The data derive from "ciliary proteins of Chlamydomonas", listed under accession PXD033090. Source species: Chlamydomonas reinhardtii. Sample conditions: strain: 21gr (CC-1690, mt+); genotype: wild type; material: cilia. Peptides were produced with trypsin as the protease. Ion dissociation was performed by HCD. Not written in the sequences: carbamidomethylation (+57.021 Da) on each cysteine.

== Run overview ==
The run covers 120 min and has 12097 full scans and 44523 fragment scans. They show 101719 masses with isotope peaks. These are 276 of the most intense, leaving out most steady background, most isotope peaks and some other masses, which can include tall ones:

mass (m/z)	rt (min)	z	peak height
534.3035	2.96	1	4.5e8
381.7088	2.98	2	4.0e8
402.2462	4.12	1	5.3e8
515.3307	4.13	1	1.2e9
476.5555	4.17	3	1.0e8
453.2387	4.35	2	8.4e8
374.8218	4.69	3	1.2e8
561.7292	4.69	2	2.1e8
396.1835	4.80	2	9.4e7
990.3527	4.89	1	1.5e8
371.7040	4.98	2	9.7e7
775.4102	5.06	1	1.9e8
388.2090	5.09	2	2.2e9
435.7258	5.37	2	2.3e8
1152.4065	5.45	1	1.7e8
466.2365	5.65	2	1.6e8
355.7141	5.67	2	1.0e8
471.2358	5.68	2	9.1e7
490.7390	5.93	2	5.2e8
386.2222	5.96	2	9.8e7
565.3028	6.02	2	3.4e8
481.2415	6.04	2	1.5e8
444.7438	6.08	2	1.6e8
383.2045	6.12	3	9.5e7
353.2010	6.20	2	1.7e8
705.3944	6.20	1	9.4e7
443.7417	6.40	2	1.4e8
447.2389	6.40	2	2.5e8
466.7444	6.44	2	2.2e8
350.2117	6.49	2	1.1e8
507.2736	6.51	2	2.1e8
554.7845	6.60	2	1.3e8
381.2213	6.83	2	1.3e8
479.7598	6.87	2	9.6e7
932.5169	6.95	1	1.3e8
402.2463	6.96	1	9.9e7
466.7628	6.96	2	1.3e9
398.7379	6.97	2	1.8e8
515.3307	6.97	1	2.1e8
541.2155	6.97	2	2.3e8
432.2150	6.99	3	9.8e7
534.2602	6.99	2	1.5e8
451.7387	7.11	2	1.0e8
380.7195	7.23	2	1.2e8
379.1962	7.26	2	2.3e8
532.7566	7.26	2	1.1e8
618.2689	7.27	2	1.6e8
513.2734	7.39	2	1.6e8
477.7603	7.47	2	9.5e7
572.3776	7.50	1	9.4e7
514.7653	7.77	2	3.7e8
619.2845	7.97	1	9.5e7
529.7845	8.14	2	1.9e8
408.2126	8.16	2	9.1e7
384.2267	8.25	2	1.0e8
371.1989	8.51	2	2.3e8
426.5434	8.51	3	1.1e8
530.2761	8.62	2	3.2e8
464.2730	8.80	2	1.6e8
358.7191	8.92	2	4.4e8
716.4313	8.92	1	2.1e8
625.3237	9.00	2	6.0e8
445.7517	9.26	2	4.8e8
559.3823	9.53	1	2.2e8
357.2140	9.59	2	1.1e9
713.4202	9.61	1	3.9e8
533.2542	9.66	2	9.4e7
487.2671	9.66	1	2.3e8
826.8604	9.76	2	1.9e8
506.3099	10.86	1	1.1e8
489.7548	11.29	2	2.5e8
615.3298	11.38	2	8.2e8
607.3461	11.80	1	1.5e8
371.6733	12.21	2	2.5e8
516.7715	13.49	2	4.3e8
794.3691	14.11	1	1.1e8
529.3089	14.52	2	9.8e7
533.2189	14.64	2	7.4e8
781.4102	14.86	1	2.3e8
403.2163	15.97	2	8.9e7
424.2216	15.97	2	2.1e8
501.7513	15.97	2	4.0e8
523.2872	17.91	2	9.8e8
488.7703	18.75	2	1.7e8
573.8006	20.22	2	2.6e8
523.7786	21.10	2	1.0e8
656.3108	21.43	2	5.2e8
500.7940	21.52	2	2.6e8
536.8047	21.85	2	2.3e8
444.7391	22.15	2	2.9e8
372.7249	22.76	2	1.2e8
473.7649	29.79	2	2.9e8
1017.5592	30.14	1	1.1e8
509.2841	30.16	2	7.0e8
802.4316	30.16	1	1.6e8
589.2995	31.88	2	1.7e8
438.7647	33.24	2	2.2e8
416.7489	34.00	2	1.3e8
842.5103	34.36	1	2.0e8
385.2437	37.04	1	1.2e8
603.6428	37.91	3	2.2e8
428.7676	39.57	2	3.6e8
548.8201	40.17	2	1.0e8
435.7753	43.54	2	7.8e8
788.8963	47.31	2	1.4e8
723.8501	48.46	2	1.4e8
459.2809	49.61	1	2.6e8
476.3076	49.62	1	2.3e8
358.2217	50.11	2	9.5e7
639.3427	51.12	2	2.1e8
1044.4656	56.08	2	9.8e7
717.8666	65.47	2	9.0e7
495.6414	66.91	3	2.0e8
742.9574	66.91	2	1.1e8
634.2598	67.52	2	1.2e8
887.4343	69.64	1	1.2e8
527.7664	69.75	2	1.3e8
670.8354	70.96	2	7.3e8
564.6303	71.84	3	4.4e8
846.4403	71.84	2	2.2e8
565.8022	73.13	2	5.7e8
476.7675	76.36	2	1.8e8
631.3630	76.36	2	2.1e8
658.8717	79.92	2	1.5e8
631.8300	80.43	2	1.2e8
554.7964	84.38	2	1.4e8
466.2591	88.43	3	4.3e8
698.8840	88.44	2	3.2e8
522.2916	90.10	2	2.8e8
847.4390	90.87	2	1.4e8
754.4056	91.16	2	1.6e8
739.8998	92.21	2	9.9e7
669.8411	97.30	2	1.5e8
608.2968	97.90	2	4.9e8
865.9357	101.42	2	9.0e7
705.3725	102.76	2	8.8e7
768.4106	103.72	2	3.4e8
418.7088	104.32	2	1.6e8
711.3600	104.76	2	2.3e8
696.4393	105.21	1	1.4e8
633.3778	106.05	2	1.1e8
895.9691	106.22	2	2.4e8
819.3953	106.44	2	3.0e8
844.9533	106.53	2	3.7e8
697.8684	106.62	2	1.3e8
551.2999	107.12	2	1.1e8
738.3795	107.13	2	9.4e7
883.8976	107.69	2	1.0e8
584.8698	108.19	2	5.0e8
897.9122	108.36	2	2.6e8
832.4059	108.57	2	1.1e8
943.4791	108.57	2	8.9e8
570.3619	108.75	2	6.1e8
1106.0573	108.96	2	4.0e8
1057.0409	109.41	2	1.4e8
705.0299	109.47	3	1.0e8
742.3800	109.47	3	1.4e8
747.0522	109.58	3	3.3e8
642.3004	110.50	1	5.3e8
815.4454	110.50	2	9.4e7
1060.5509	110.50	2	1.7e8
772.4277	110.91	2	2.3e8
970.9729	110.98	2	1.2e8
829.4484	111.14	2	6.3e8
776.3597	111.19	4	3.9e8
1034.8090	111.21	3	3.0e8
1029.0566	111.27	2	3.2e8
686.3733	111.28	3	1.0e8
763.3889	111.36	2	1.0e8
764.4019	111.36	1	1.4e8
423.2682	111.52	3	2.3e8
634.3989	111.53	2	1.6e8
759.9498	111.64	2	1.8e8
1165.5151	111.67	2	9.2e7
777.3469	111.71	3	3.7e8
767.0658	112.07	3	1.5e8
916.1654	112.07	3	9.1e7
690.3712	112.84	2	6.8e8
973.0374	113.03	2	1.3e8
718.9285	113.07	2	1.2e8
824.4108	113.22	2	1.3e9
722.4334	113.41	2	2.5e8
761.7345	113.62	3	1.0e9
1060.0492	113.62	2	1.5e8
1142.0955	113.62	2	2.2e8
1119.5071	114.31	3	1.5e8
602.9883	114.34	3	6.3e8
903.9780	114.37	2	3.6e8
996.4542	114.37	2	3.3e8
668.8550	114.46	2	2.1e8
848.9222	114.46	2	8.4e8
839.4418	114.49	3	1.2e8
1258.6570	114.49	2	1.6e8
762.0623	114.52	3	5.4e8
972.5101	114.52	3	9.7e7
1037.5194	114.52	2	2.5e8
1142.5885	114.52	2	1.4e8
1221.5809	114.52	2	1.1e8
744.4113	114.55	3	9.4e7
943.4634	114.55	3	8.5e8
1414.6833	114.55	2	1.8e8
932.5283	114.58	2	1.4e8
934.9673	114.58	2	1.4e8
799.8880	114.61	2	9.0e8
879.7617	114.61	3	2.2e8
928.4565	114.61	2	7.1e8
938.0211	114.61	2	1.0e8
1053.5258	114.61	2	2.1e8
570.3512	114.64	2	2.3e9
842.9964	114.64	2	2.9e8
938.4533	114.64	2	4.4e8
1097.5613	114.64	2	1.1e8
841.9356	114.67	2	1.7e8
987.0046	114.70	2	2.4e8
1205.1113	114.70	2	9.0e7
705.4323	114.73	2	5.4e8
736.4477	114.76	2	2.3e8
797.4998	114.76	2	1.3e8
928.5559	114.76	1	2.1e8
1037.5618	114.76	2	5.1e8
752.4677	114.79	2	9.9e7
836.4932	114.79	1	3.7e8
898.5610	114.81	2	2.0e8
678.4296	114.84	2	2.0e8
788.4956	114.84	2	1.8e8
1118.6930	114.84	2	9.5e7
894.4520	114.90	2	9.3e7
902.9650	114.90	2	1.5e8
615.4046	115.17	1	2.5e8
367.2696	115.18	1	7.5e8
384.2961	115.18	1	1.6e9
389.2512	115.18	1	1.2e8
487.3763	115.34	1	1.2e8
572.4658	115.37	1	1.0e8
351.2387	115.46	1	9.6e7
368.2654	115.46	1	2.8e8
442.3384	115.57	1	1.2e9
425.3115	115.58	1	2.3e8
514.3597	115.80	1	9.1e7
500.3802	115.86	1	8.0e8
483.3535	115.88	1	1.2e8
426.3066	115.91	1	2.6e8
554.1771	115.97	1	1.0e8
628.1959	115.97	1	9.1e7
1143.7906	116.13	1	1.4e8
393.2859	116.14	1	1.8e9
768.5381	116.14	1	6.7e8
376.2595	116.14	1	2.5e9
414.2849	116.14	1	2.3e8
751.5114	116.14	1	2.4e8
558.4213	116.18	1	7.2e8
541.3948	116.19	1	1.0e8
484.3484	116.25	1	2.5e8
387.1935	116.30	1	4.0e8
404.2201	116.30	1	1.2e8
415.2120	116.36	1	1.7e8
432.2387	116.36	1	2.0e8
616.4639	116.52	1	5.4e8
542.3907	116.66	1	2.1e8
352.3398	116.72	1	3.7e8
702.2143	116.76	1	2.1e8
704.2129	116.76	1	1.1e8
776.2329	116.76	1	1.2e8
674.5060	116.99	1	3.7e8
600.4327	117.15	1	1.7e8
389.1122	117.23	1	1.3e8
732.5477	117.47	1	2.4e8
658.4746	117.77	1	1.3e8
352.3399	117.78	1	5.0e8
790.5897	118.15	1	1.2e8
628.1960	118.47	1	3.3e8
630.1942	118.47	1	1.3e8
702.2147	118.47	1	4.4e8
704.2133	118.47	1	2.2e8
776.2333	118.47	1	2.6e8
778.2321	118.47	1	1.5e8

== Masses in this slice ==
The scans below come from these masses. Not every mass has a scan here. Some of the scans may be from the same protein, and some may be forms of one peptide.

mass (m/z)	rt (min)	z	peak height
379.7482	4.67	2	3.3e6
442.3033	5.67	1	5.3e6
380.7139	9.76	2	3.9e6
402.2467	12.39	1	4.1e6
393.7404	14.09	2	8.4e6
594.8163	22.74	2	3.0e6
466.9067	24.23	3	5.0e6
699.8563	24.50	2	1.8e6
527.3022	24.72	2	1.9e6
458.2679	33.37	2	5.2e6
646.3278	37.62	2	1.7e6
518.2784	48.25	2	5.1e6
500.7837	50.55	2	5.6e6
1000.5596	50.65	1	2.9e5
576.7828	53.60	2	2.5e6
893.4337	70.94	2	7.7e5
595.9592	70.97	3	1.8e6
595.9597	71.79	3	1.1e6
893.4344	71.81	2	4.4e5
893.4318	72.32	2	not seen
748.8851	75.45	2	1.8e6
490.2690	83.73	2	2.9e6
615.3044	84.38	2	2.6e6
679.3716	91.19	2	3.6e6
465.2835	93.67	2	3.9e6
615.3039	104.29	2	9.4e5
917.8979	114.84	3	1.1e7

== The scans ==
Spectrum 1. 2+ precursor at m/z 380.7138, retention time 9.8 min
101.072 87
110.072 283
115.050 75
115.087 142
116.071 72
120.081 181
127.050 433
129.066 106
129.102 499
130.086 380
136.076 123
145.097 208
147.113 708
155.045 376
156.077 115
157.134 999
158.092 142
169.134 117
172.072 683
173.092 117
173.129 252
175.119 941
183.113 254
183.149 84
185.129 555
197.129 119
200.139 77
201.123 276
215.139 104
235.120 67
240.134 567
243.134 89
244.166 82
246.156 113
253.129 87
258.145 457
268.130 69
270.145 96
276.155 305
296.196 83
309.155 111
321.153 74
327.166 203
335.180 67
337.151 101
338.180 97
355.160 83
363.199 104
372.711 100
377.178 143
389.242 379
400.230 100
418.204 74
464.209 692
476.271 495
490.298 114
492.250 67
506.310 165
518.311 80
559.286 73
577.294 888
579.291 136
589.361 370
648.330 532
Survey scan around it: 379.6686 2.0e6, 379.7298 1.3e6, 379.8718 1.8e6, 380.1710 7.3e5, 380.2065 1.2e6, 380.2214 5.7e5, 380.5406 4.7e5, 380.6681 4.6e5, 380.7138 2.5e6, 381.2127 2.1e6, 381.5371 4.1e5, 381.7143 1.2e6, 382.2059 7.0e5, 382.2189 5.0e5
Assignments: 147.113 (y1); 276.155 (y2); 389.242 (y3); 476.271 (y4); 589.361 (y5); 172.072 (b2); 129.102 (y1-H2O); 130.086 (y1-NH3); 258.145 (y2-H2O); 155.045 (b2-NH3); 268.130 (b3-NH3); 355.160 (b4-NH3)
Likeliest peptide: GNLSLEK
ID confidence: 0.99
Source protein: Dynein-1-alpha heavy chain, flagellar inner arm I1 complex (DHC1, Q9SMH3)

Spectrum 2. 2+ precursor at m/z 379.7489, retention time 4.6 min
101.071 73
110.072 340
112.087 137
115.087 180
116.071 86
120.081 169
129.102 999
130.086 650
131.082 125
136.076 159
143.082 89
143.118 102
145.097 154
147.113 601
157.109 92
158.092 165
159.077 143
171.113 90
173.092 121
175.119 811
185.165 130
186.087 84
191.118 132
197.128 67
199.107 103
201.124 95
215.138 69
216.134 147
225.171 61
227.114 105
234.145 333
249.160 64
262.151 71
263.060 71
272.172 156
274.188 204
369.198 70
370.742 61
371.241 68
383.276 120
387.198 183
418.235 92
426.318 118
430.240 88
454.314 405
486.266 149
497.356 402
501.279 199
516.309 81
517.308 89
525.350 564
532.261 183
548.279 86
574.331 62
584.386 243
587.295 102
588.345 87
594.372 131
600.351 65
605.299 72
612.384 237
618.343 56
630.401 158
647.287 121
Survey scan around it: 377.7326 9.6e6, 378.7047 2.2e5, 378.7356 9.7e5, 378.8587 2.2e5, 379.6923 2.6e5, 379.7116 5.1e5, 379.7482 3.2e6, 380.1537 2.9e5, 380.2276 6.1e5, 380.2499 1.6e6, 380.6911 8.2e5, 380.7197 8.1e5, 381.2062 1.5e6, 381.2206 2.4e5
Assignments: 147.113 (y1); 234.145 (y2); 383.276 (b3); 454.314 (b4); 525.350 (b5); 612.384 (b6); 129.102 (y1-H2O); 130.086 (y1-NH3); 216.134 (y2-H2O); 594.372 (b6-H2O); 426.318 (a4); 497.356 (a5); 584.386 (a6); 370.742 (p-H2O++); 112.087 (imm R-NH3)
Likeliest peptide: RLIAASK
ID confidence: 0.98
Source protein: Dynein-1-alpha heavy chain, flagellar inner arm I1 complex (DHC1, Q9SMH3)

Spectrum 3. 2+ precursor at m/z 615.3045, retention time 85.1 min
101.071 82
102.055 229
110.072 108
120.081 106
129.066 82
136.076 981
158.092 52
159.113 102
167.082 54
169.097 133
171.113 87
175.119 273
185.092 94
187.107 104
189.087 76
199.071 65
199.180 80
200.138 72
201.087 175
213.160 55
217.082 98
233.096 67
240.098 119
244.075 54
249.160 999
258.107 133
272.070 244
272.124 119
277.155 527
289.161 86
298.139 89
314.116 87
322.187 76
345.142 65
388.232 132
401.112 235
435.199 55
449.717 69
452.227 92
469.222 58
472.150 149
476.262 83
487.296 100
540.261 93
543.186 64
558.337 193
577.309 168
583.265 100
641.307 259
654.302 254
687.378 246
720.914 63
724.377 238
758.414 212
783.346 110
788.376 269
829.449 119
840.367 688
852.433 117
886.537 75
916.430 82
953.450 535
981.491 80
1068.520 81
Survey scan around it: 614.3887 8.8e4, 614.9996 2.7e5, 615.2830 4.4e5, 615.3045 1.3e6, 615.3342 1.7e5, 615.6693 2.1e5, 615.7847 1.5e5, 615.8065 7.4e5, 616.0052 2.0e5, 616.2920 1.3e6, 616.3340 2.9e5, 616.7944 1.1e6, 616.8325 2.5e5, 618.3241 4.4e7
Assignments: 175.119 (y1); 289.161 (y3); 452.227 (y4); 583.265 (y5); 654.302 (y6); 783.346 (y7); 840.367 (y8); 953.450 (y9); 277.155 (b2); 158.092 (y1-NH3); 435.199 (y4-NH3); 249.160 (a2); 171.113 (internal-IG); 201.087 (internal-EA); 240.098 (internal-GEA-H2O); 258.107 (internal-GEA); 102.055 (imm E); 136.076 (imm Y)
Likeliest peptide: YLIGEAMYGGR
ID confidence: 0.99
Source protein: Dynein-1-alpha heavy chain, flagellar inner arm I1 complex (DHC1, Q9SMH3)

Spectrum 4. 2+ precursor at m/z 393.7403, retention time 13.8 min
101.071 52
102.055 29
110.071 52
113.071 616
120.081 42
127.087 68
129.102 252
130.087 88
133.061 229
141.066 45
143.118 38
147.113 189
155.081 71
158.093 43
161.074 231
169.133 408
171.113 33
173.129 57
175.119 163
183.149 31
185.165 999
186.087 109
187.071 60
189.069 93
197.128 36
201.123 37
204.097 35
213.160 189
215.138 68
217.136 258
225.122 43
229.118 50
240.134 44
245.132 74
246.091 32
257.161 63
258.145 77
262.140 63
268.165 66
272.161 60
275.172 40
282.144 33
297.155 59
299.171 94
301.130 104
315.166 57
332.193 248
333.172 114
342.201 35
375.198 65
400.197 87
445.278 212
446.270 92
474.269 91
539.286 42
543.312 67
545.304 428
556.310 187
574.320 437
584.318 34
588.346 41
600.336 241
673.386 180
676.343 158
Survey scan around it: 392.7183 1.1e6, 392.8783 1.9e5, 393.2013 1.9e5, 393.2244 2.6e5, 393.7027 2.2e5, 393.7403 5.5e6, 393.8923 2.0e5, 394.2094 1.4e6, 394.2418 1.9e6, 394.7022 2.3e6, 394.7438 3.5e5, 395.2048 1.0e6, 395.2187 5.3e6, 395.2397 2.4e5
Assignments: 147.113 (y1); 275.172 (y2); 332.193 (y3); 445.278 (y4); 574.320 (y5); 673.386 (y6); 213.160 (b2); 342.201 (b3); 129.102 (y1-H2O); 130.087 (y1-NH3); 257.161 (y2-H2O); 258.145 (y2-NH3); 315.166 (y3-NH3); 556.310 (y5-H2O); 185.165 (a2); 299.171 (internal-LGQ); 101.071 (imm Q); 102.055 (imm E)
Likeliest peptide: LVELGQK
ID confidence: 0.99
Source protein: Dynein-1-alpha heavy chain, flagellar inner arm I1 complex (DHC1, Q9SMH3)

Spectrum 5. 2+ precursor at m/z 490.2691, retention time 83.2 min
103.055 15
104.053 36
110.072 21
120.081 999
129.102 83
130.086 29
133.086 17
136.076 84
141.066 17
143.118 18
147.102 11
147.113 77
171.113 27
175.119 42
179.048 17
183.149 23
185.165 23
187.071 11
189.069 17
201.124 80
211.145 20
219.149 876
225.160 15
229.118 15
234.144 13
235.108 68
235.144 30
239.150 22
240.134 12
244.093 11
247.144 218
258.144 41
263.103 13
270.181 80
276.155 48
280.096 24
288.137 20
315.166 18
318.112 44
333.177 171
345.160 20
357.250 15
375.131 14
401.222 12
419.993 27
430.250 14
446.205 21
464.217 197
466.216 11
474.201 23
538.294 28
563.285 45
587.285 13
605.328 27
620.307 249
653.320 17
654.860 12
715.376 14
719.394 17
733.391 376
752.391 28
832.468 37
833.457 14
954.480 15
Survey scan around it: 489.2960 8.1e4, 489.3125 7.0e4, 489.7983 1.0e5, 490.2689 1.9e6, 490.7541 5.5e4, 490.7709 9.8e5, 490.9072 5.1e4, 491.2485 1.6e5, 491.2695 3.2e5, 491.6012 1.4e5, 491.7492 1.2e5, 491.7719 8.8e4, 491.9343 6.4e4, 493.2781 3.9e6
Assignments: 147.113 (y1); 276.155 (y2); 333.177 (y3); 464.217 (y4); 563.285 (y5); 620.307 (y6); 733.391 (y7); 247.144 (b2); 129.102 (y1-H2O); 130.086 (y1-NH3); 258.144 (y2-H2O); 315.166 (y3-H2O); 446.205 (y4-H2O); 715.376 (y7-H2O); 219.149 (a2); 143.118 (internal-IG-CO); 171.113 (internal-IG); 187.071 (internal-GE); 189.069 (internal-MG); 270.181 (internal-VIG); 288.137 (internal-GVM); 318.112 (internal-MGE); 345.160 (internal-GVMG); 401.222 (internal-IGVM); 104.053 (imm M); 120.081 (imm F)
Likeliest peptide: FVIGVMGEK
ID confidence: 0.99
Source protein: Dynein-1-alpha heavy chain, flagellar inner arm I1 complex (DHC1, Q9SMH3)

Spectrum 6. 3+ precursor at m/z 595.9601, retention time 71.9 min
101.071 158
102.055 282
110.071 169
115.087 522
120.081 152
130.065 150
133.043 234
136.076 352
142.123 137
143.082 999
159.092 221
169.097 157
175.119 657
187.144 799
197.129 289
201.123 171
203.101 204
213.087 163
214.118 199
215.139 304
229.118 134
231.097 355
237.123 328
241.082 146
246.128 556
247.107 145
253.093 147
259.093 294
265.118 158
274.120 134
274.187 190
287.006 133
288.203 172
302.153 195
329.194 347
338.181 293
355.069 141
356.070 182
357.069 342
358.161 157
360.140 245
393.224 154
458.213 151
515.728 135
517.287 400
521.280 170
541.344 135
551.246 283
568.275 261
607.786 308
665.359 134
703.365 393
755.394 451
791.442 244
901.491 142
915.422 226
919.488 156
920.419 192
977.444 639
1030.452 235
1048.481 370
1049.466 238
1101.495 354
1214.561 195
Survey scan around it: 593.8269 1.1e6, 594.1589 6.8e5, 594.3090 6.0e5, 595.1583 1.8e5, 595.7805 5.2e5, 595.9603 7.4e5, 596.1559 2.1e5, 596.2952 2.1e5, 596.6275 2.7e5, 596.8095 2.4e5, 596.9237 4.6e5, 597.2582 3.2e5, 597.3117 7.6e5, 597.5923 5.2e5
Assignments: 175.119 (y1); 393.224 (y3); 521.280 (y4); 755.394 (y6); 915.422 (y7); 458.213 (y7++); 1030.452 (y8); 515.728 (y8++); 1101.495 (y9); 551.246 (y9++); 1214.561 (y10); 607.786 (y10++); 215.139 (b2); 197.129 (b2-H2O); 187.144 (a2); 358.161 (internal-EEV); 360.140 (internal-TEE); 101.071 (imm Q); 102.055 (imm E); 110.071 (imm H); 120.081 (imm F); 133.043 (imm C(cam))
Likeliest peptide: ITEEVLADCPHQAFR
ID confidence: 0.99
Source protein: Dynein-1-alpha heavy chain, flagellar inner arm I1 complex (DHC1, Q9SMH3)

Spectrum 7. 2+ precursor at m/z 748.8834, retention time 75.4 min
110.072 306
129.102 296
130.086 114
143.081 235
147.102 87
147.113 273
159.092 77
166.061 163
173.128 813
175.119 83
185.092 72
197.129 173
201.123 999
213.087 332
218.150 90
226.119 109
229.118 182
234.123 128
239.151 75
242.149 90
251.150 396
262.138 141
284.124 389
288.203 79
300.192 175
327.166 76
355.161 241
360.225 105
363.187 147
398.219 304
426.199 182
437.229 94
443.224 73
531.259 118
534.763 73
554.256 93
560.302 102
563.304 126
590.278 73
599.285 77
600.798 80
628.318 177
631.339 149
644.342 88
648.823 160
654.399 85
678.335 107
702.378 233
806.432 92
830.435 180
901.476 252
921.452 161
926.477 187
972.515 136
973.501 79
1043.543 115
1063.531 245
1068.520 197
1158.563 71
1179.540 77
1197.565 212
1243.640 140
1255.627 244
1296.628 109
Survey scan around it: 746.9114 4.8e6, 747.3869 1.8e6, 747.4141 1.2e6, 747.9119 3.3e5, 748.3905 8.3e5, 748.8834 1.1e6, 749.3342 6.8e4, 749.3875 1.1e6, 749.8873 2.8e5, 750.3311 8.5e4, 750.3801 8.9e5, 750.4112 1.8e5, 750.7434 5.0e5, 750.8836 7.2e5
Assignments: 147.113 (y1); 262.138 (y2); 363.187 (y3); 563.304 (y5); 678.335 (y6); 806.432 (y7); 921.452 (y8); 1068.520 (y9); 534.763 (y9++); 1197.565 (y10); 599.285 (y10++); 1296.628 (y11); 648.823 (y11++); 201.123 (b2); 300.192 (b3); 129.102 (y1-H2O); 130.086 (y1-NH3); 590.278 (y10-H2O++); 173.128 (a2)
Likeliest peptide: SLVEFDKDSLTDK
ID confidence: 0.90
Source protein: Dynein-1-alpha heavy chain, flagellar inner arm I1 complex (DHC1, Q9SMH3)

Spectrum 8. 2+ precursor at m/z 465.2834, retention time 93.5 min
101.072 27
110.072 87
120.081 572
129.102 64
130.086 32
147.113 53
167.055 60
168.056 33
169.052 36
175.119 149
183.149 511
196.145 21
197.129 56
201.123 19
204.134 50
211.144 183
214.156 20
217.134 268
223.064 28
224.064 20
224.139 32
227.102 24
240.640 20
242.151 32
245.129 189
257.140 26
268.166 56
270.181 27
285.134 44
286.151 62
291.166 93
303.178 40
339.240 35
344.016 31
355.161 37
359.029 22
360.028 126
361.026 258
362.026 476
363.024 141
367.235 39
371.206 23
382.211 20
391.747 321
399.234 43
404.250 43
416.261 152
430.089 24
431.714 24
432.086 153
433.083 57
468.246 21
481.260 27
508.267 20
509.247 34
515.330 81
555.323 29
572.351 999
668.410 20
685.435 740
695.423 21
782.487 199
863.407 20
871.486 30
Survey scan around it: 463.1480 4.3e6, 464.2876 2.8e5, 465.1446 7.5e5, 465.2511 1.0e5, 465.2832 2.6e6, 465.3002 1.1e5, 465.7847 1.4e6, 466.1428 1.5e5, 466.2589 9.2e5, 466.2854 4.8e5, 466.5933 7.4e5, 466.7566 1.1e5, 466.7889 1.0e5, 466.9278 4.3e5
Assignments: 175.119 (y1); 303.178 (y2); 416.261 (y3); 515.330 (y4); 572.351 (y5); 685.435 (y6); 782.487 (y7); 391.747 (y7++); 245.129 (b2); 286.151 (y2-NH3); 399.234 (y3-NH3); 555.323 (y5-NH3); 668.410 (y6-NH3); 217.134 (a2); 183.149 (internal-PL-CO); 211.144 (internal-PL); 214.156 (internal-LQ-CO); 242.151 (internal-LQ); 268.166 (internal-PLG); 270.181 (internal-LGV); 367.235 (internal-PLGV); 101.072 (imm Q); 120.081 (imm F)
Likeliest peptide: FPLGVLQR
ID confidence: 0.99
Source protein: Dynein-1-alpha heavy chain, flagellar inner arm I1 complex (DHC1, Q9SMH3)

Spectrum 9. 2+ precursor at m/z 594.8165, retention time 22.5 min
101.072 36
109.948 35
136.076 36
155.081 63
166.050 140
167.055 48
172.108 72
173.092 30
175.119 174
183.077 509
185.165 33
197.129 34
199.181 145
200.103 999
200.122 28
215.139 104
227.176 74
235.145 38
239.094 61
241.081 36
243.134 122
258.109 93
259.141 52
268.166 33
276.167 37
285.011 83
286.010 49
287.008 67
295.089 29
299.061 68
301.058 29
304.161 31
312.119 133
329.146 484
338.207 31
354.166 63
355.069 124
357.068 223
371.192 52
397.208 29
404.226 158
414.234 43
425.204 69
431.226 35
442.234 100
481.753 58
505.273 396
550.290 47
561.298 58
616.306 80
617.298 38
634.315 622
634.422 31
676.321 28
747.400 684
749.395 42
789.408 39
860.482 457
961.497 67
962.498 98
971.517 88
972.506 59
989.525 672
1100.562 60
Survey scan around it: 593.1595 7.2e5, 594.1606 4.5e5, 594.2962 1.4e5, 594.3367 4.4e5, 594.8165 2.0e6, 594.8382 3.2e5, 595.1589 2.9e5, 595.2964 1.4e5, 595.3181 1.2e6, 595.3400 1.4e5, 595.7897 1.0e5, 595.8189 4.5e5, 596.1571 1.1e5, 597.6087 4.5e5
Assignments: 175.119 (y1); 276.167 (y2); 404.226 (y4); 505.273 (y5); 634.315 (y6); 747.400 (y7); 860.482 (y8); 989.525 (y9); 200.103 (b2); 329.146 (b3); 442.234 (b4); 259.141 (y2-NH3); 616.306 (y6-H2O); 971.517 (y9-H2O); 972.506 (y9-NH3); 1100.562 (y10-NH3); 550.290 (y10-H2O++); 183.077 (b2-NH3); 312.119 (b3-NH3); 425.204 (b4-NH3); 172.108 (a2); 414.234 (a4); 155.081 (internal-AT-H2O); 173.092 (internal-AT); 199.181 (internal-LI-CO); 215.139 (internal-EL-CO); 227.176 (internal-LI); 243.134 (internal-EL); 258.109 (internal-QE); 371.192 (internal-QEL); 101.072 (imm Q)
Likeliest peptide: AQELIETGATR
ID confidence: 0.99
Source protein: Dynein-1-alpha heavy chain, flagellar inner arm I1 complex (DHC1, Q9SMH3)

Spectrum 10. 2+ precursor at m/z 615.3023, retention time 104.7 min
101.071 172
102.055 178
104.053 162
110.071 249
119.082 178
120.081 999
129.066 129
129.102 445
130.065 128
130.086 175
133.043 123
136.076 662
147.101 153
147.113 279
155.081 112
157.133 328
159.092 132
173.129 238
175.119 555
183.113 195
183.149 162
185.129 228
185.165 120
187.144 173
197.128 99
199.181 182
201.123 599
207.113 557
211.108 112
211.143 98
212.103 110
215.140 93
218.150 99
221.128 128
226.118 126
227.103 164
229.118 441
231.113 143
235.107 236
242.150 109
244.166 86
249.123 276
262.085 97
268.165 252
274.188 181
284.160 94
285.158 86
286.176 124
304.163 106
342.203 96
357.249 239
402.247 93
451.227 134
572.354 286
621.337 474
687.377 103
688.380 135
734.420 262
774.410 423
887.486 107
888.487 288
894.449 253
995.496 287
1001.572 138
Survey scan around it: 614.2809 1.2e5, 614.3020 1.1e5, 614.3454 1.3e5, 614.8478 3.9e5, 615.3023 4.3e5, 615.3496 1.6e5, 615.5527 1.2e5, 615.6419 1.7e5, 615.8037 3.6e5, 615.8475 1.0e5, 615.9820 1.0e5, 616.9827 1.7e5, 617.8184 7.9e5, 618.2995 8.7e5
Assignments: 175.119 (y1); 304.163 (y2); 451.227 (y3); 621.337 (y5); 734.420 (y6); 894.449 (y7); 995.496 (y8); 235.107 (b2); 207.113 (a2); 102.055 (imm E); 120.081 (imm F); 133.043 (imm C(cam)); 136.076 (imm Y)
Likeliest peptide: AYTCLGLFER
ID confidence: 0.99
Source protein: Dynein-1-alpha heavy chain, flagellar inner arm I1 complex (DHC1, Q9SMH3)

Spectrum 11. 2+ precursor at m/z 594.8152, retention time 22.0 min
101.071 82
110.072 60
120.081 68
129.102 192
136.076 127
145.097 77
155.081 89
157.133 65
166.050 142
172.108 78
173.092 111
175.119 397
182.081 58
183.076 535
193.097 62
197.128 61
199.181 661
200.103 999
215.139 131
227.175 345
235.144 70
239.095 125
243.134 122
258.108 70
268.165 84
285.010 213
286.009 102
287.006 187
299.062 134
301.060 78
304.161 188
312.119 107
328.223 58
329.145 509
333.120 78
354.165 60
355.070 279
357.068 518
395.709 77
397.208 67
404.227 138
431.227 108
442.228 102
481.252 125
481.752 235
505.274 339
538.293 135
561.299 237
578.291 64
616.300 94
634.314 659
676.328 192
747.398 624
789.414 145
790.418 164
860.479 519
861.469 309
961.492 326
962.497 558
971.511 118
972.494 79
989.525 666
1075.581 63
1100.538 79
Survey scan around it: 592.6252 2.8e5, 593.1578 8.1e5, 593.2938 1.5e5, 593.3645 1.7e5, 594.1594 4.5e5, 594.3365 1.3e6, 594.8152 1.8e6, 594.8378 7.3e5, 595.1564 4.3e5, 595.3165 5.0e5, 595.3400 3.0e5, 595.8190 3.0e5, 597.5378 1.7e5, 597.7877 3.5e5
Same precursor as scan 9. Shared peaks include that scan's b4, y1, y4, y5, y6, y7, y8 and y9.
Assignments: 175.119 (y1); 404.227 (y4); 505.274 (y5); 634.314 (y6); 747.398 (y7); 860.479 (y8); 989.525 (y9); 200.103 (b2); 329.145 (b3); 442.228 (b4); 616.300 (y6-H2O); 971.511 (y9-H2O); 972.494 (y9-NH3); 183.076 (b2-NH3); 312.119 (b3-NH3); 172.108 (a2); 145.097 (internal-AT-CO); 155.081 (internal-AT-H2O); 173.092 (internal-AT); 215.139 (internal-EL-CO); 243.134 (internal-EL); 258.108 (internal-QE); 101.071 (imm Q)
Likeliest peptide: AQELIETGATR
ID confidence: 0.99
Source protein: Dynein-1-alpha heavy chain, flagellar inner arm I1 complex (DHC1, Q9SMH3)
Probable second peptide in the scan: ILTALDKEER [z=2] - 227.175 (b2); 304.161 (y2); 328.223 (b3); 561.299 (y4); 676.328 (y5); 789.414 (y6); 961.492 (y8)

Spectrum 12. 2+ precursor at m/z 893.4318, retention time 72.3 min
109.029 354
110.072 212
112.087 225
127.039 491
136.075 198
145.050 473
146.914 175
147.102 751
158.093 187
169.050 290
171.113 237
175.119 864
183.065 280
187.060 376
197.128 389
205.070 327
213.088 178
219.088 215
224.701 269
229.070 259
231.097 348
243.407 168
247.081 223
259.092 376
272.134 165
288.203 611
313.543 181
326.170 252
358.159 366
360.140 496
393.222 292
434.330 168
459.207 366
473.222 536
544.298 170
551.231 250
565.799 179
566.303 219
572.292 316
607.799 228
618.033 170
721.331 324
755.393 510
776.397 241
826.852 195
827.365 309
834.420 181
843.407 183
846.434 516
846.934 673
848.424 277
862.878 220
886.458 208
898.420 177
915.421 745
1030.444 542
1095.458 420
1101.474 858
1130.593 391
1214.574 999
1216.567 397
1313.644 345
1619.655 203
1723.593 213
Same neutral mass as scan 6, at another charge and at about the same time. Shared peaks include scan 6's y1, y3, y6, y7, y8, y9, y10 and y10++.
Assignments: 175.119 (y1); 393.222 (y3); 755.393 (y6); 915.421 (y7); 1030.444 (y8); 1101.474 (y9); 1214.574 (y10); 607.799 (y10++); 1313.644 (y11); 473.222 (b4); 572.292 (b5); 158.093 (y1-NH3); 197.128 (b2-H2O); 326.170 (b3-H2O); 544.298 (a5); 358.159 (internal-EEV); 360.140 (internal-TEE); 459.207 (internal-TEEV); 110.072 (imm H); 112.087 (imm R-NH3)
Likeliest peptide: ITEEVLADCPHQAFR
ID confidence: 0.99
Source protein: Dynein-1-alpha heavy chain, flagellar inner arm I1 complex (DHC1, Q9SMH3)

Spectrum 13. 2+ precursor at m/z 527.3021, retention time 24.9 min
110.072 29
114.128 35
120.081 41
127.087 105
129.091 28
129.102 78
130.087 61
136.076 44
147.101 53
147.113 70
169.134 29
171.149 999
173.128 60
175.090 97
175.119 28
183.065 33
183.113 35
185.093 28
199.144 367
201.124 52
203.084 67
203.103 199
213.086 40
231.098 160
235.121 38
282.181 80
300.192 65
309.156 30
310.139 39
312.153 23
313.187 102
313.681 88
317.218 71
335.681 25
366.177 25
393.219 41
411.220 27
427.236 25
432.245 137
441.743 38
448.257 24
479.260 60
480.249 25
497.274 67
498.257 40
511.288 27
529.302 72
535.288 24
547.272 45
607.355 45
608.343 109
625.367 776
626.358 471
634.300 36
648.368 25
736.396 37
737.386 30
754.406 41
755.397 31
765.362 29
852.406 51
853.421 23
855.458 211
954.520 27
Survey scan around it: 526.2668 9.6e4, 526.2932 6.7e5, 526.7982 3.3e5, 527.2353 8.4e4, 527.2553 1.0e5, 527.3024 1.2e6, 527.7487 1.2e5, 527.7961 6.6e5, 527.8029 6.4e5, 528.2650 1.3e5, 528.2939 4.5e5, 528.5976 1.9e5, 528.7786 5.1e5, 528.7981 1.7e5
Assignments: 147.113 (y1); 317.218 (y3); 625.367 (y6); 313.187 (y6++); 754.406 (y7); 855.458 (y8); 954.520 (y9); 199.144 (b2); 300.192 (b3); 737.386 (b7); 129.102 (y1-H2O); 130.087 (y1-NH3); 511.288 (y5-NH3); 608.343 (y6-NH3); 736.396 (y7-H2O); 282.181 (b3-H2O); 411.220 (b4-H2O); 171.149 (a2); 173.128 (internal-VT-CO); 183.113 (internal-VT-H2O); 201.124 (internal-VT); 203.103 (internal-TE-CO); 213.086 (internal-TE-H2O); 231.098 (internal-TE); 309.156 (internal-PPN); 366.177 (internal-PPNG); 479.260 (internal-PPNGL)
Likeliest peptide: VVTEPPNGLK
ID confidence: 0.99
Source protein: Dynein-1-alpha heavy chain, flagellar inner arm I1 complex (DHC1, Q9SMH3)

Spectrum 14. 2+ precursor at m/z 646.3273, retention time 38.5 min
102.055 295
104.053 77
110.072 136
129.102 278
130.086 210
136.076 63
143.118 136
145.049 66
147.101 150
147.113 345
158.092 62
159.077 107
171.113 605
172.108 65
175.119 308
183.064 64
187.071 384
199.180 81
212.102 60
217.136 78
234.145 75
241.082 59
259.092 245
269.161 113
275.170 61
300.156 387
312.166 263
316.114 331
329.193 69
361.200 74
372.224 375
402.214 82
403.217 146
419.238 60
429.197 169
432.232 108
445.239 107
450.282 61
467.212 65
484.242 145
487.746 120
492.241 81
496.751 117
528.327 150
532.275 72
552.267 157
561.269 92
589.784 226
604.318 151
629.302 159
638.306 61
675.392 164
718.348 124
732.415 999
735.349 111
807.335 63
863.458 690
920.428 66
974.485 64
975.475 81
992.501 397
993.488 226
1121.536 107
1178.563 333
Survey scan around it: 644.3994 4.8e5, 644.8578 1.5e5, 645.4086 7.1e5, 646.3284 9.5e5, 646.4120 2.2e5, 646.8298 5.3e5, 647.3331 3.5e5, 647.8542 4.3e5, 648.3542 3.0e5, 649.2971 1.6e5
Assignments: 147.113 (y1); 275.170 (y3); 372.224 (y4); 528.327 (y5); 675.392 (y6); 732.415 (y7); 863.458 (y8); 432.232 (y8++); 992.501 (y9); 496.751 (y9++); 1121.536 (y10); 561.269 (y10++); 1178.563 (y11); 589.784 (y11++); 171.113 (b2); 300.156 (b3); 429.197 (b4); 920.428 (b8); 129.102 (y1-H2O); 130.086 (y1-NH3); 974.485 (y9-H2O); 975.475 (y9-NH3); 487.746 (y9-H2O++); 552.267 (y10-H2O++); 143.118 (a2); 159.077 (internal-GE-CO); 187.071 (internal-GE); 241.082 (internal-EE-H2O); 259.092 (internal-EE); 316.114 (internal-GEE); 361.200 (internal-GFR); 492.241 (internal-MGFR); 102.055 (imm E); 104.053 (imm M)
Likeliest peptide: LGEEMGFRPGAK
ID confidence: 0.99
Source protein: Dynein-1-alpha heavy chain, flagellar inner arm I1 complex (DHC1, Q9SMH3)

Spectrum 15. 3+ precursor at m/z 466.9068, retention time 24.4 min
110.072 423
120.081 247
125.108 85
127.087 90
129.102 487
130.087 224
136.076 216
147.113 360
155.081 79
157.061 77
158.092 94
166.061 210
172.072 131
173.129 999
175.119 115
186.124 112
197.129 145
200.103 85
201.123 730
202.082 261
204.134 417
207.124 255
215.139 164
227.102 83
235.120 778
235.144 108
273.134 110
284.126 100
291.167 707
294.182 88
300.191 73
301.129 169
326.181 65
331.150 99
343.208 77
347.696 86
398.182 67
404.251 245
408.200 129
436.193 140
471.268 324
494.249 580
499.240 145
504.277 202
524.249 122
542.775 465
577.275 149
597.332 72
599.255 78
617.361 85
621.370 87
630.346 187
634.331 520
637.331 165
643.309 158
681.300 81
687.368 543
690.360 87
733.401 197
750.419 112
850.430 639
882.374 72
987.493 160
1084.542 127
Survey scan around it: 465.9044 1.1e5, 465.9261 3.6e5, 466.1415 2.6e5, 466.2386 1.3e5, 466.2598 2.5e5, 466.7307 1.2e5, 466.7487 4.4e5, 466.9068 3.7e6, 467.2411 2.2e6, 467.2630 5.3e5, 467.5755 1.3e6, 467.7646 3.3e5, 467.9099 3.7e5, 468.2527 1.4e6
Assignments: 147.113 (y1); 204.134 (y2); 291.167 (y3); 404.251 (y4); 630.346 (y6); 687.368 (y7); 850.430 (y8); 987.493 (y9); 494.249 (y9++); 1084.542 (y10); 542.775 (y10++); 643.309 (y12++); 201.123 (b2); 129.102 (y1-H2O); 130.087 (y1-NH3); 186.124 (y2-H2O); 173.129 (a2); 127.087 (internal-GP-CO); 155.081 (internal-GP); 202.082 (internal-SN); 207.124 (internal-PH-CO); 227.102 (internal-PE); 235.120 (internal-PH); 273.134 (internal-HY-CO); 284.126 (internal-GPE); 301.129 (internal-HY); 398.182 (internal-PHY); 436.193 (internal-SNPH); 681.300 (internal-PHYGPE); 110.072 (imm H); 136.076 (imm Y)
Likeliest peptide: LSNPHYGPEISGK
ID confidence: 0.99
Source protein: Dynein-1-alpha heavy chain, flagellar inner arm I1 complex (DHC1, Q9SMH3)
Probable second peptide in the scan: SLVYGAPAR [z=2] - 175.119 (y1); 300.191 (b3); 343.208 (y3); 471.268 (y5); 634.331 (y6); 733.401 (y7)

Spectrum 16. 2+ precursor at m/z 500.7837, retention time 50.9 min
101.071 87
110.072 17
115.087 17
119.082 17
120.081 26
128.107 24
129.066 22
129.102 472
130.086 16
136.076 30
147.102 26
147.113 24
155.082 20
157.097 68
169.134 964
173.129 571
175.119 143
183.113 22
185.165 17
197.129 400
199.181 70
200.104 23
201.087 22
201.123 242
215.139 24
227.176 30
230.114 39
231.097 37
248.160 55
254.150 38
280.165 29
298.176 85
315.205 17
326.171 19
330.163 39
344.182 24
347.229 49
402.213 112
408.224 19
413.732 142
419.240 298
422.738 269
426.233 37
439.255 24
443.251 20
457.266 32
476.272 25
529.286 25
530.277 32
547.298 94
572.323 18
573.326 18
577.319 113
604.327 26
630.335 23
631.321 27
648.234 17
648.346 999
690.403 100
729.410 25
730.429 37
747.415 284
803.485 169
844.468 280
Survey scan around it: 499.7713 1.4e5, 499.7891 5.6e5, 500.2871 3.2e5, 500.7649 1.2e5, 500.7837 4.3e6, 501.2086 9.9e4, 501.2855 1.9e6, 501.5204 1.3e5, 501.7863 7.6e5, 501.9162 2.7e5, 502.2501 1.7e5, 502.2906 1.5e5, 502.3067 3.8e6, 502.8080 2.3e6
Assignments: 175.119 (y1); 419.240 (y3); 547.298 (y4); 648.346 (y5); 747.415 (y6); 844.468 (y7); 422.738 (y7++); 157.097 (b2); 254.150 (b3); 402.213 (y3-NH3); 529.286 (y4-H2O); 530.277 (y4-NH3); 630.335 (y5-H2O); 631.321 (y5-NH3); 729.410 (y6-H2O); 413.732 (y7-H2O++); 129.102 (a2); 169.134 (internal-VP-CO); 173.129 (internal-VT-CO); 183.113 (internal-VT-H2O); 197.129 (internal-VP); 201.123 (internal-VT); 230.114 (internal-TQ); 280.165 (internal-PVT-H2O); 298.176 (internal-PVT); 426.233 (internal-PVTQ); 101.071 (imm Q); 120.081 (imm F)
Likeliest peptide: GVPVTQPFR
ID confidence: 0.99
Source protein: Dynein-1-alpha heavy chain, flagellar inner arm I1 complex (DHC1, Q9SMH3)

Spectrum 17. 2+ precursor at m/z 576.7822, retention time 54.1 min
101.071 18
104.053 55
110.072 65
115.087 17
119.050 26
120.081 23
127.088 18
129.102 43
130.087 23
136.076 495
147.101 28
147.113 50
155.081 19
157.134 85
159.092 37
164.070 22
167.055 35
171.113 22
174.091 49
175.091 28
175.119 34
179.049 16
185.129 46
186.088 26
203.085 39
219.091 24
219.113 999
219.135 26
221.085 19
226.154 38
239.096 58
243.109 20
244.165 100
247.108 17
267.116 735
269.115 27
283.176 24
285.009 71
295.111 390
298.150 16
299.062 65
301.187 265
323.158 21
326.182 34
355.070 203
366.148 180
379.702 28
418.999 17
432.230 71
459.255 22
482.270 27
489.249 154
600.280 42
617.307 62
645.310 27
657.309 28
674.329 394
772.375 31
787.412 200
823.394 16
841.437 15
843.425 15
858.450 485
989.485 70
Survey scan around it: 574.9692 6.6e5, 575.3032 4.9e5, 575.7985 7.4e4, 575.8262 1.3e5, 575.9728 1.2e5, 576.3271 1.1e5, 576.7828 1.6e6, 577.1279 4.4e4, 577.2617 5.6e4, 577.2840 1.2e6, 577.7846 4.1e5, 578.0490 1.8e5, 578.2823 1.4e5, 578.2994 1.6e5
Assignments: 147.113 (y1); 244.165 (y2); 301.187 (y3); 432.230 (y4); 489.249 (y5); 617.307 (y6); 674.329 (y7); 787.412 (y8); 858.450 (y9); 989.485 (y10); 295.111 (b2); 366.148 (b3); 129.102 (y1-H2O); 130.087 (y1-NH3); 226.154 (y2-H2O); 283.176 (y3-H2O); 600.280 (y6-NH3); 267.116 (a2); 127.088 (internal-GP-CO); 155.081 (internal-GP); 157.134 (internal-AL-CO); 171.113 (internal-LG); 175.091 (internal-MA-CO); 185.129 (internal-AL); 186.088 (internal-GQ); 203.085 (internal-MA); 243.109 (internal-GQG); 101.071 (imm Q); 104.053 (imm M); 136.076 (imm Y)
Likeliest peptide: YMALGQGMGPK
ID confidence: 0.99
Source protein: Dynein-1-alpha heavy chain, flagellar inner arm I1 complex (DHC1, Q9SMH3)

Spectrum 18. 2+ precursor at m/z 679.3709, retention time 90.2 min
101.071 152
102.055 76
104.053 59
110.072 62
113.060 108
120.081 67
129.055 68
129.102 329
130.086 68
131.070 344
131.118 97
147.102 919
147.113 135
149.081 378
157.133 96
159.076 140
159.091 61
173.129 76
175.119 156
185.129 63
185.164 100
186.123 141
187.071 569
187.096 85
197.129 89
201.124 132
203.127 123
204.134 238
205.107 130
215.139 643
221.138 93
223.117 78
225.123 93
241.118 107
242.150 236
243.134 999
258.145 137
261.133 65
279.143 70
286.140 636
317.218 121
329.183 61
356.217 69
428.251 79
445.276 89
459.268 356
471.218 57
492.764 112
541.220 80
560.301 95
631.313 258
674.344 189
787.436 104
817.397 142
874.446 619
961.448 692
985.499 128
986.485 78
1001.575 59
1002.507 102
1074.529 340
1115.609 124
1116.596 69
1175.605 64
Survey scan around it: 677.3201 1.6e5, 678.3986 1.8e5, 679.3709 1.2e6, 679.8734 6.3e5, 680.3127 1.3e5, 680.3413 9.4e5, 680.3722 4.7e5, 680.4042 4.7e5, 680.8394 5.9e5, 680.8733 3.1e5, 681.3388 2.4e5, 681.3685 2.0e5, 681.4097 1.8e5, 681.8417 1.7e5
Assignments: 147.113 (y1); 204.134 (y2); 317.218 (y3); 445.276 (y4); 560.301 (y5); 674.344 (y6); 787.436 (y7); 1002.507 (y9); 1115.609 (y10); 243.134 (b2); 356.217 (b3); 129.102 (y1-H2O); 130.086 (y1-NH3); 186.123 (y2-H2O); 428.251 (y4-NH3); 985.499 (y9-NH3); 492.764 (y9-H2O++); 225.123 (b2-H2O); 215.139 (a2); 329.183 (internal-LQS); 471.218 (internal-LNDQ); 101.071 (imm Q); 102.055 (imm E)
Likeliest peptide: LELQSLNDQLGK
ID confidence: 0.99
Source protein: Dynein-1-alpha heavy chain, flagellar inner arm I1 complex (DHC1, Q9SMH3)
Probable second peptide in the scan: DAVISGWGDGNIR [z=2] - 175.119 (y1); 187.071 (b2); 286.140 (b3); 459.268 (y4); 631.313 (y6); 817.397 (y7); 961.448 (y9); 1074.529 (y10)

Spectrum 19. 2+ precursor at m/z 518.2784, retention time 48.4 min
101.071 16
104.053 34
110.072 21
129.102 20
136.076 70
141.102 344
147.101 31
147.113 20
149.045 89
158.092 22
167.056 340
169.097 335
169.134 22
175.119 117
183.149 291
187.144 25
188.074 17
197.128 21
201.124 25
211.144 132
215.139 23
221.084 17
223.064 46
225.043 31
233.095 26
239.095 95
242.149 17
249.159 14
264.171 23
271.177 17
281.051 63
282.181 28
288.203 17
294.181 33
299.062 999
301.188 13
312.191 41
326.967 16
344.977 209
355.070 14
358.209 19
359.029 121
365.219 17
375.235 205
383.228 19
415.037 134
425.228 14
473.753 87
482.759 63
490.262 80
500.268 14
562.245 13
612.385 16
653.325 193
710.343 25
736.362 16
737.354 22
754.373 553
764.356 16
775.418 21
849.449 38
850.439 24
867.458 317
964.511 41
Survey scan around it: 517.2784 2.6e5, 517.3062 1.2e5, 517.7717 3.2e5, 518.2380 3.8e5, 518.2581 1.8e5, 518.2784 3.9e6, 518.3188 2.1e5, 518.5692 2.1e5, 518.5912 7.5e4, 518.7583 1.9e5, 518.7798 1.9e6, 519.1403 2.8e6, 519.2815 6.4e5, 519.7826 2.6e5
Assignments: 175.119 (y1); 288.203 (y2); 375.235 (y3); 490.262 (y4); 653.325 (y5); 754.373 (y6); 867.458 (y7); 964.511 (y8); 482.759 (y8++); 169.097 (b2); 282.181 (b3); 383.228 (b4); 158.092 (y1-NH3); 271.177 (y2-NH3); 358.209 (y3-NH3); 736.362 (y6-H2O); 737.354 (y6-NH3); 849.449 (y7-H2O); 425.228 (y7-H2O++); 473.753 (y8-H2O++); 264.171 (b3-H2O); 365.219 (b4-H2O); 141.102 (a2); 183.149 (internal-PL-CO); 187.144 (internal-LT-CO); 197.128 (internal-LT-H2O); 201.124 (internal-SL); 211.144 (internal-PL); 215.139 (internal-LT); 294.181 (internal-PLT-H2O); 312.191 (internal-PLT); 136.076 (imm Y)
Likeliest peptide: APLTYDSLR
ID confidence: 0.99
Source protein: Dynein-1-alpha heavy chain, flagellar inner arm I1 complex (DHC1, Q9SMH3)

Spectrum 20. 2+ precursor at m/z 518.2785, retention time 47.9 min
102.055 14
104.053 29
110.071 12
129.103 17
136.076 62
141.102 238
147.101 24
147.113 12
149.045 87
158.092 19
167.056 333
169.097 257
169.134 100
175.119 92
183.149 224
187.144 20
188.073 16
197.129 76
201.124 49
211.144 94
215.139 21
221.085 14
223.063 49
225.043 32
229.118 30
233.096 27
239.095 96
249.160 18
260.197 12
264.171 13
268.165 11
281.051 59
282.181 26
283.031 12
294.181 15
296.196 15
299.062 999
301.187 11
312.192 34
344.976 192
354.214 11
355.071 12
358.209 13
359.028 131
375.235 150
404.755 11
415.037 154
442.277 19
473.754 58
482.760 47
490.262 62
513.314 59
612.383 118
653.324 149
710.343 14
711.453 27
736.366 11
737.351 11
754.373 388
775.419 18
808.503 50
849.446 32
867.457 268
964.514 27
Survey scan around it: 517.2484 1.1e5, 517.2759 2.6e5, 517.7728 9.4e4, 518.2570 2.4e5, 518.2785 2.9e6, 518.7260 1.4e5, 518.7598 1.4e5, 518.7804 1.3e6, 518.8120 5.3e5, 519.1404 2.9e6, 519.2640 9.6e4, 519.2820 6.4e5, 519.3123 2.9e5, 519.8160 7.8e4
The same precursor as scan 19. Recurring here: that scan's y1, y3, y4, y5, y6, y7, y8 and y8++.
Assignments: 175.119 (y1); 375.235 (y3); 490.262 (y4); 653.324 (y5); 754.373 (y6); 867.457 (y7); 964.514 (y8); 482.760 (y8++); 169.097 (b2); 282.181 (b3); 158.092 (y1-NH3); 358.209 (y3-NH3); 736.366 (y6-H2O); 737.351 (y6-NH3); 849.446 (y7-H2O); 473.754 (y8-H2O++); 264.171 (b3-H2O); 141.102 (a2); 294.181 (internal-PLT-H2O); 312.192 (internal-PLT); 136.076 (imm Y)
Likeliest peptide: APLTYDSLR
ID confidence: 0.99
Source protein: Dynein-1-alpha heavy chain, flagellar inner arm I1 complex (DHC1, Q9SMH3)

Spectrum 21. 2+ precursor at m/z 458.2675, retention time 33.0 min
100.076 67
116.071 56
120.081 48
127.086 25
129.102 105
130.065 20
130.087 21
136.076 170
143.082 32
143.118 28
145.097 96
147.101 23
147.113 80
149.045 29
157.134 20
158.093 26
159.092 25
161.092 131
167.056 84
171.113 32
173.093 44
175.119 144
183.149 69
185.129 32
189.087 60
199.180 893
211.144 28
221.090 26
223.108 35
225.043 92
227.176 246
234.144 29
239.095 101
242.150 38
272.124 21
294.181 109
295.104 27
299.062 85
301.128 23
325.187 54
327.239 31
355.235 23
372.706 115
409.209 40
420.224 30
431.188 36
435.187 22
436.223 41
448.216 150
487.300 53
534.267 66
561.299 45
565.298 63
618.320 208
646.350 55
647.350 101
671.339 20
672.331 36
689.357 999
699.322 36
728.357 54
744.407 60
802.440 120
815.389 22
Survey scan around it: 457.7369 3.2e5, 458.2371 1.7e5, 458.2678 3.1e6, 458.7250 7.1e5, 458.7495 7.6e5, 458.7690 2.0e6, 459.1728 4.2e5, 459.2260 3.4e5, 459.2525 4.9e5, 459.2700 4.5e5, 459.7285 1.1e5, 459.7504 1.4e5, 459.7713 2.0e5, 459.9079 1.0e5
Assignments: 175.119 (y1); 448.216 (y4); 561.299 (y5); 618.320 (y6); 689.357 (y7); 802.440 (y8); 227.176 (b2); 355.235 (b4); 158.093 (y1-NH3); 431.188 (y4-NH3); 672.331 (y7-NH3); 199.180 (a2); 327.239 (a4); 143.118 (internal-GL-CO); 157.134 (internal-IA-CO); 171.113 (internal-GL); 185.129 (internal-IA); 242.150 (internal-IAG)
Likeliest peptide: LIAGLGSER
ID confidence: 0.99
Source protein: Dynein-1-alpha heavy chain, flagellar inner arm I1 complex (DHC1, Q9SMH3)
Probable second peptide in the scan: TSYGVDFK [z=2] - 147.113 (y1); 189.087 (b2); 294.181 (y2); 409.209 (y3); 565.298 (y5); 728.357 (y6); 815.389 (y7)

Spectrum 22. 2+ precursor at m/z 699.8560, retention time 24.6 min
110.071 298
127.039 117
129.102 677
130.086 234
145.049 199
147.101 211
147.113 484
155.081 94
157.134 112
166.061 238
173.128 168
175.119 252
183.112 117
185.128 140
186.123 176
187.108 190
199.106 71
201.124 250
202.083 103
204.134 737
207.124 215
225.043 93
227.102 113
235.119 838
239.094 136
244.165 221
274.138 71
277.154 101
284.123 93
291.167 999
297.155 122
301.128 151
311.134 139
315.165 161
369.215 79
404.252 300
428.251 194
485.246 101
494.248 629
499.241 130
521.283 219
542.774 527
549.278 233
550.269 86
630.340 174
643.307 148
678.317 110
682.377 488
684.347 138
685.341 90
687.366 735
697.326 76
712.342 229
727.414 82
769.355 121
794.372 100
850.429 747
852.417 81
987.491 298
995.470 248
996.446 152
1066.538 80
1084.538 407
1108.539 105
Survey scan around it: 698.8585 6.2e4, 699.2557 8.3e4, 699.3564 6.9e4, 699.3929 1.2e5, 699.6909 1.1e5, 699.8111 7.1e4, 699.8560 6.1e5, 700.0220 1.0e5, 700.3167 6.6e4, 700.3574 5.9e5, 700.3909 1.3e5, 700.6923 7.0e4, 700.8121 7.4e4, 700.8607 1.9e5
Same neutral mass as scan 15, in a different charge state and at about the same time. Shared peaks include that scan's y6, y7, y8, y9, y9++, y10, y10++ and y12++.
Assignments: 147.113 (y1); 204.134 (y2); 291.167 (y3); 404.252 (y4); 630.340 (y6); 687.366 (y7); 850.429 (y8); 987.491 (y9); 494.248 (y9++); 1084.538 (y10); 542.774 (y10++); 643.307 (y12++); 201.124 (b2); 315.165 (b3); 549.278 (b5); 712.342 (b6); 769.355 (b7); 995.470 (b9); 1108.539 (b10); 129.102 (y1-H2O); 130.086 (y1-NH3); 186.123 (y2-H2O); 187.108 (y2-NH3); 274.138 (y3-NH3); 485.246 (y9-H2O++); 1066.538 (y10-H2O); 183.112 (b2-H2O); 297.155 (b3-H2O); 173.128 (a2); 521.283 (a5); 684.347 (a6); 155.081 (internal-GP); 199.106 (internal-PE-CO); 202.083 (internal-SN); 207.124 (internal-PH-CO); 227.102 (internal-PE); 235.119 (internal-PH); 284.123 (internal-GPE); 301.128 (internal-HY); 110.071 (imm H)
Likeliest peptide: LSNPHYGPEISGK
ID confidence: 0.99
Source protein: Dynein-1-alpha heavy chain, flagellar inner arm I1 complex (DHC1, Q9SMH3)

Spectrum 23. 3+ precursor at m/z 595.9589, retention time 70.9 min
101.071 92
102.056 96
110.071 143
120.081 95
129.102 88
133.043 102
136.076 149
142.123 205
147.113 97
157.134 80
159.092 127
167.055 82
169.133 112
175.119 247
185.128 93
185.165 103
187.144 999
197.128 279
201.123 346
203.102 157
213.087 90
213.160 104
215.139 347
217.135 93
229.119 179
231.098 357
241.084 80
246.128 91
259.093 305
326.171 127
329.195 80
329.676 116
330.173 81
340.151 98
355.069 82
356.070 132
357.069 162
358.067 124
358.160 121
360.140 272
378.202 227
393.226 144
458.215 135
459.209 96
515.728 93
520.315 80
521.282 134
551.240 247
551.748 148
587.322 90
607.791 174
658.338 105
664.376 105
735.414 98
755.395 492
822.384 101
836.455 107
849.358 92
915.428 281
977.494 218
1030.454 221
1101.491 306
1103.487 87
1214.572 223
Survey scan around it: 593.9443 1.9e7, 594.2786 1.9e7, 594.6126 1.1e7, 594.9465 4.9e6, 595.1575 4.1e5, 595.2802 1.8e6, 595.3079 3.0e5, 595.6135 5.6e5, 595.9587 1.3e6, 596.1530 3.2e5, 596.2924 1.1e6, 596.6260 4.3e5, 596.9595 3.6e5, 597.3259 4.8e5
Same precursor as scan 6. Shared peaks include scan 6's y6, y7, y7++, y8, y8++, y9, y10 and y10++.
Assignments: 175.119 (y1); 393.226 (y3); 521.282 (y4); 658.338 (y5); 329.676 (y5++); 755.395 (y6); 378.202 (y6++); 915.428 (y7); 458.215 (y7++); 1030.454 (y8); 515.728 (y8++); 1101.491 (y9); 1214.572 (y10); 607.791 (y10++); 215.139 (b2); 197.128 (b2-H2O); 326.171 (b3-H2O); 187.144 (a2); 157.134 (internal-LA-CO); 185.128 (internal-LA); 185.165 (internal-VL-CO); 201.123 (internal-EV-CO); 203.102 (internal-TE-CO); 213.087 (internal-TE-H2O); 213.160 (internal-VL); 229.119 (internal-EV); 231.098 (internal-TE); 241.084 (internal-EE-H2O); 259.093 (internal-EE); 340.151 (internal-EEV-H2O); 358.160 (internal-EEV); 360.140 (internal-TEE); 459.209 (internal-TEEV); 101.071 (imm Q); 102.056 (imm E); 110.071 (imm H); 120.081 (imm F); 133.043 (imm C(cam))
Likeliest peptide: ITEEVLADCPHQAFR
ID confidence: 0.99
Source protein: Dynein-1-alpha heavy chain, flagellar inner arm I1 complex (DHC1, Q9SMH3)

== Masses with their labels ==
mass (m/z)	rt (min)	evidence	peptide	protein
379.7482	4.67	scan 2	RLIAASK	DHC1
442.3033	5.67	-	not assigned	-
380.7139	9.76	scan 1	GNLSLEK	DHC1
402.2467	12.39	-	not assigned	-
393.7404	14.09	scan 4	LVELGQK	DHC1
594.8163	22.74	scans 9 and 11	AQELIETGATR	DHC1
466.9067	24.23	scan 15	LSNPHYGPEISGK	DHC1
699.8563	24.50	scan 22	LSNPHYGPEISGK	DHC1
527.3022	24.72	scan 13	VVTEPPNGLK	DHC1
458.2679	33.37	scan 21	LIAGLGSER	DHC1
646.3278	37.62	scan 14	LGEEMGFRPGAK	DHC1
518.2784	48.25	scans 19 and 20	APLTYDSLR	DHC1
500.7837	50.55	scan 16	GVPVTQPFR	DHC1
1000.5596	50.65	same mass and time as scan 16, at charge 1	GVPVTQPFR	DHC1
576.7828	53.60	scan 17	YMALGQGMGPK	DHC1
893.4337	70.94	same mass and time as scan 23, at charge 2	ITEEVLADCPHQAFR	DHC1
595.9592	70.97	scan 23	ITEEVLADCPHQAFR	DHC1
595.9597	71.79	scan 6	ITEEVLADCPHQAFR	DHC1
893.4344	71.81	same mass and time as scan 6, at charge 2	ITEEVLADCPHQAFR	DHC1
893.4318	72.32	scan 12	ITEEVLADCPHQAFR	DHC1
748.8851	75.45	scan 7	SLVEFDKDSLTDK	DHC1
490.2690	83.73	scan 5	FVIGVMGEK	DHC1
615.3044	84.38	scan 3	YLIGEAMYGGR	DHC1
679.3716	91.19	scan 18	LELQSLNDQLGK	DHC1
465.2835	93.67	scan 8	FPLGVLQR	DHC1
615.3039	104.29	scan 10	AYTCLGLFER	DHC1
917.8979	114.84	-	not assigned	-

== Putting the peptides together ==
- Scans 1, 2, 3, 4, 5, 6, 7, 8, 9, 10, 11, 12, 13, 14, 15, 16, 17, 18, 19, 20, 21, 22 and 23: 18 peptides of Dynein-1-alpha heavy chain, flagellar inner arm I1 complex (DHC1, Q9SMH3). These scans cover residues 3337-3349, 3363-3371, 3423-3434, 3459-3474, 3529-3537, 3674-3686, 3857-3866, 3897-3903, 3924-3930, 4001-4009, 4048-4059, 4062-4083, 4128-4135, 4139-4148, 4158-4172 and 4236-4246 of its 4625 residues.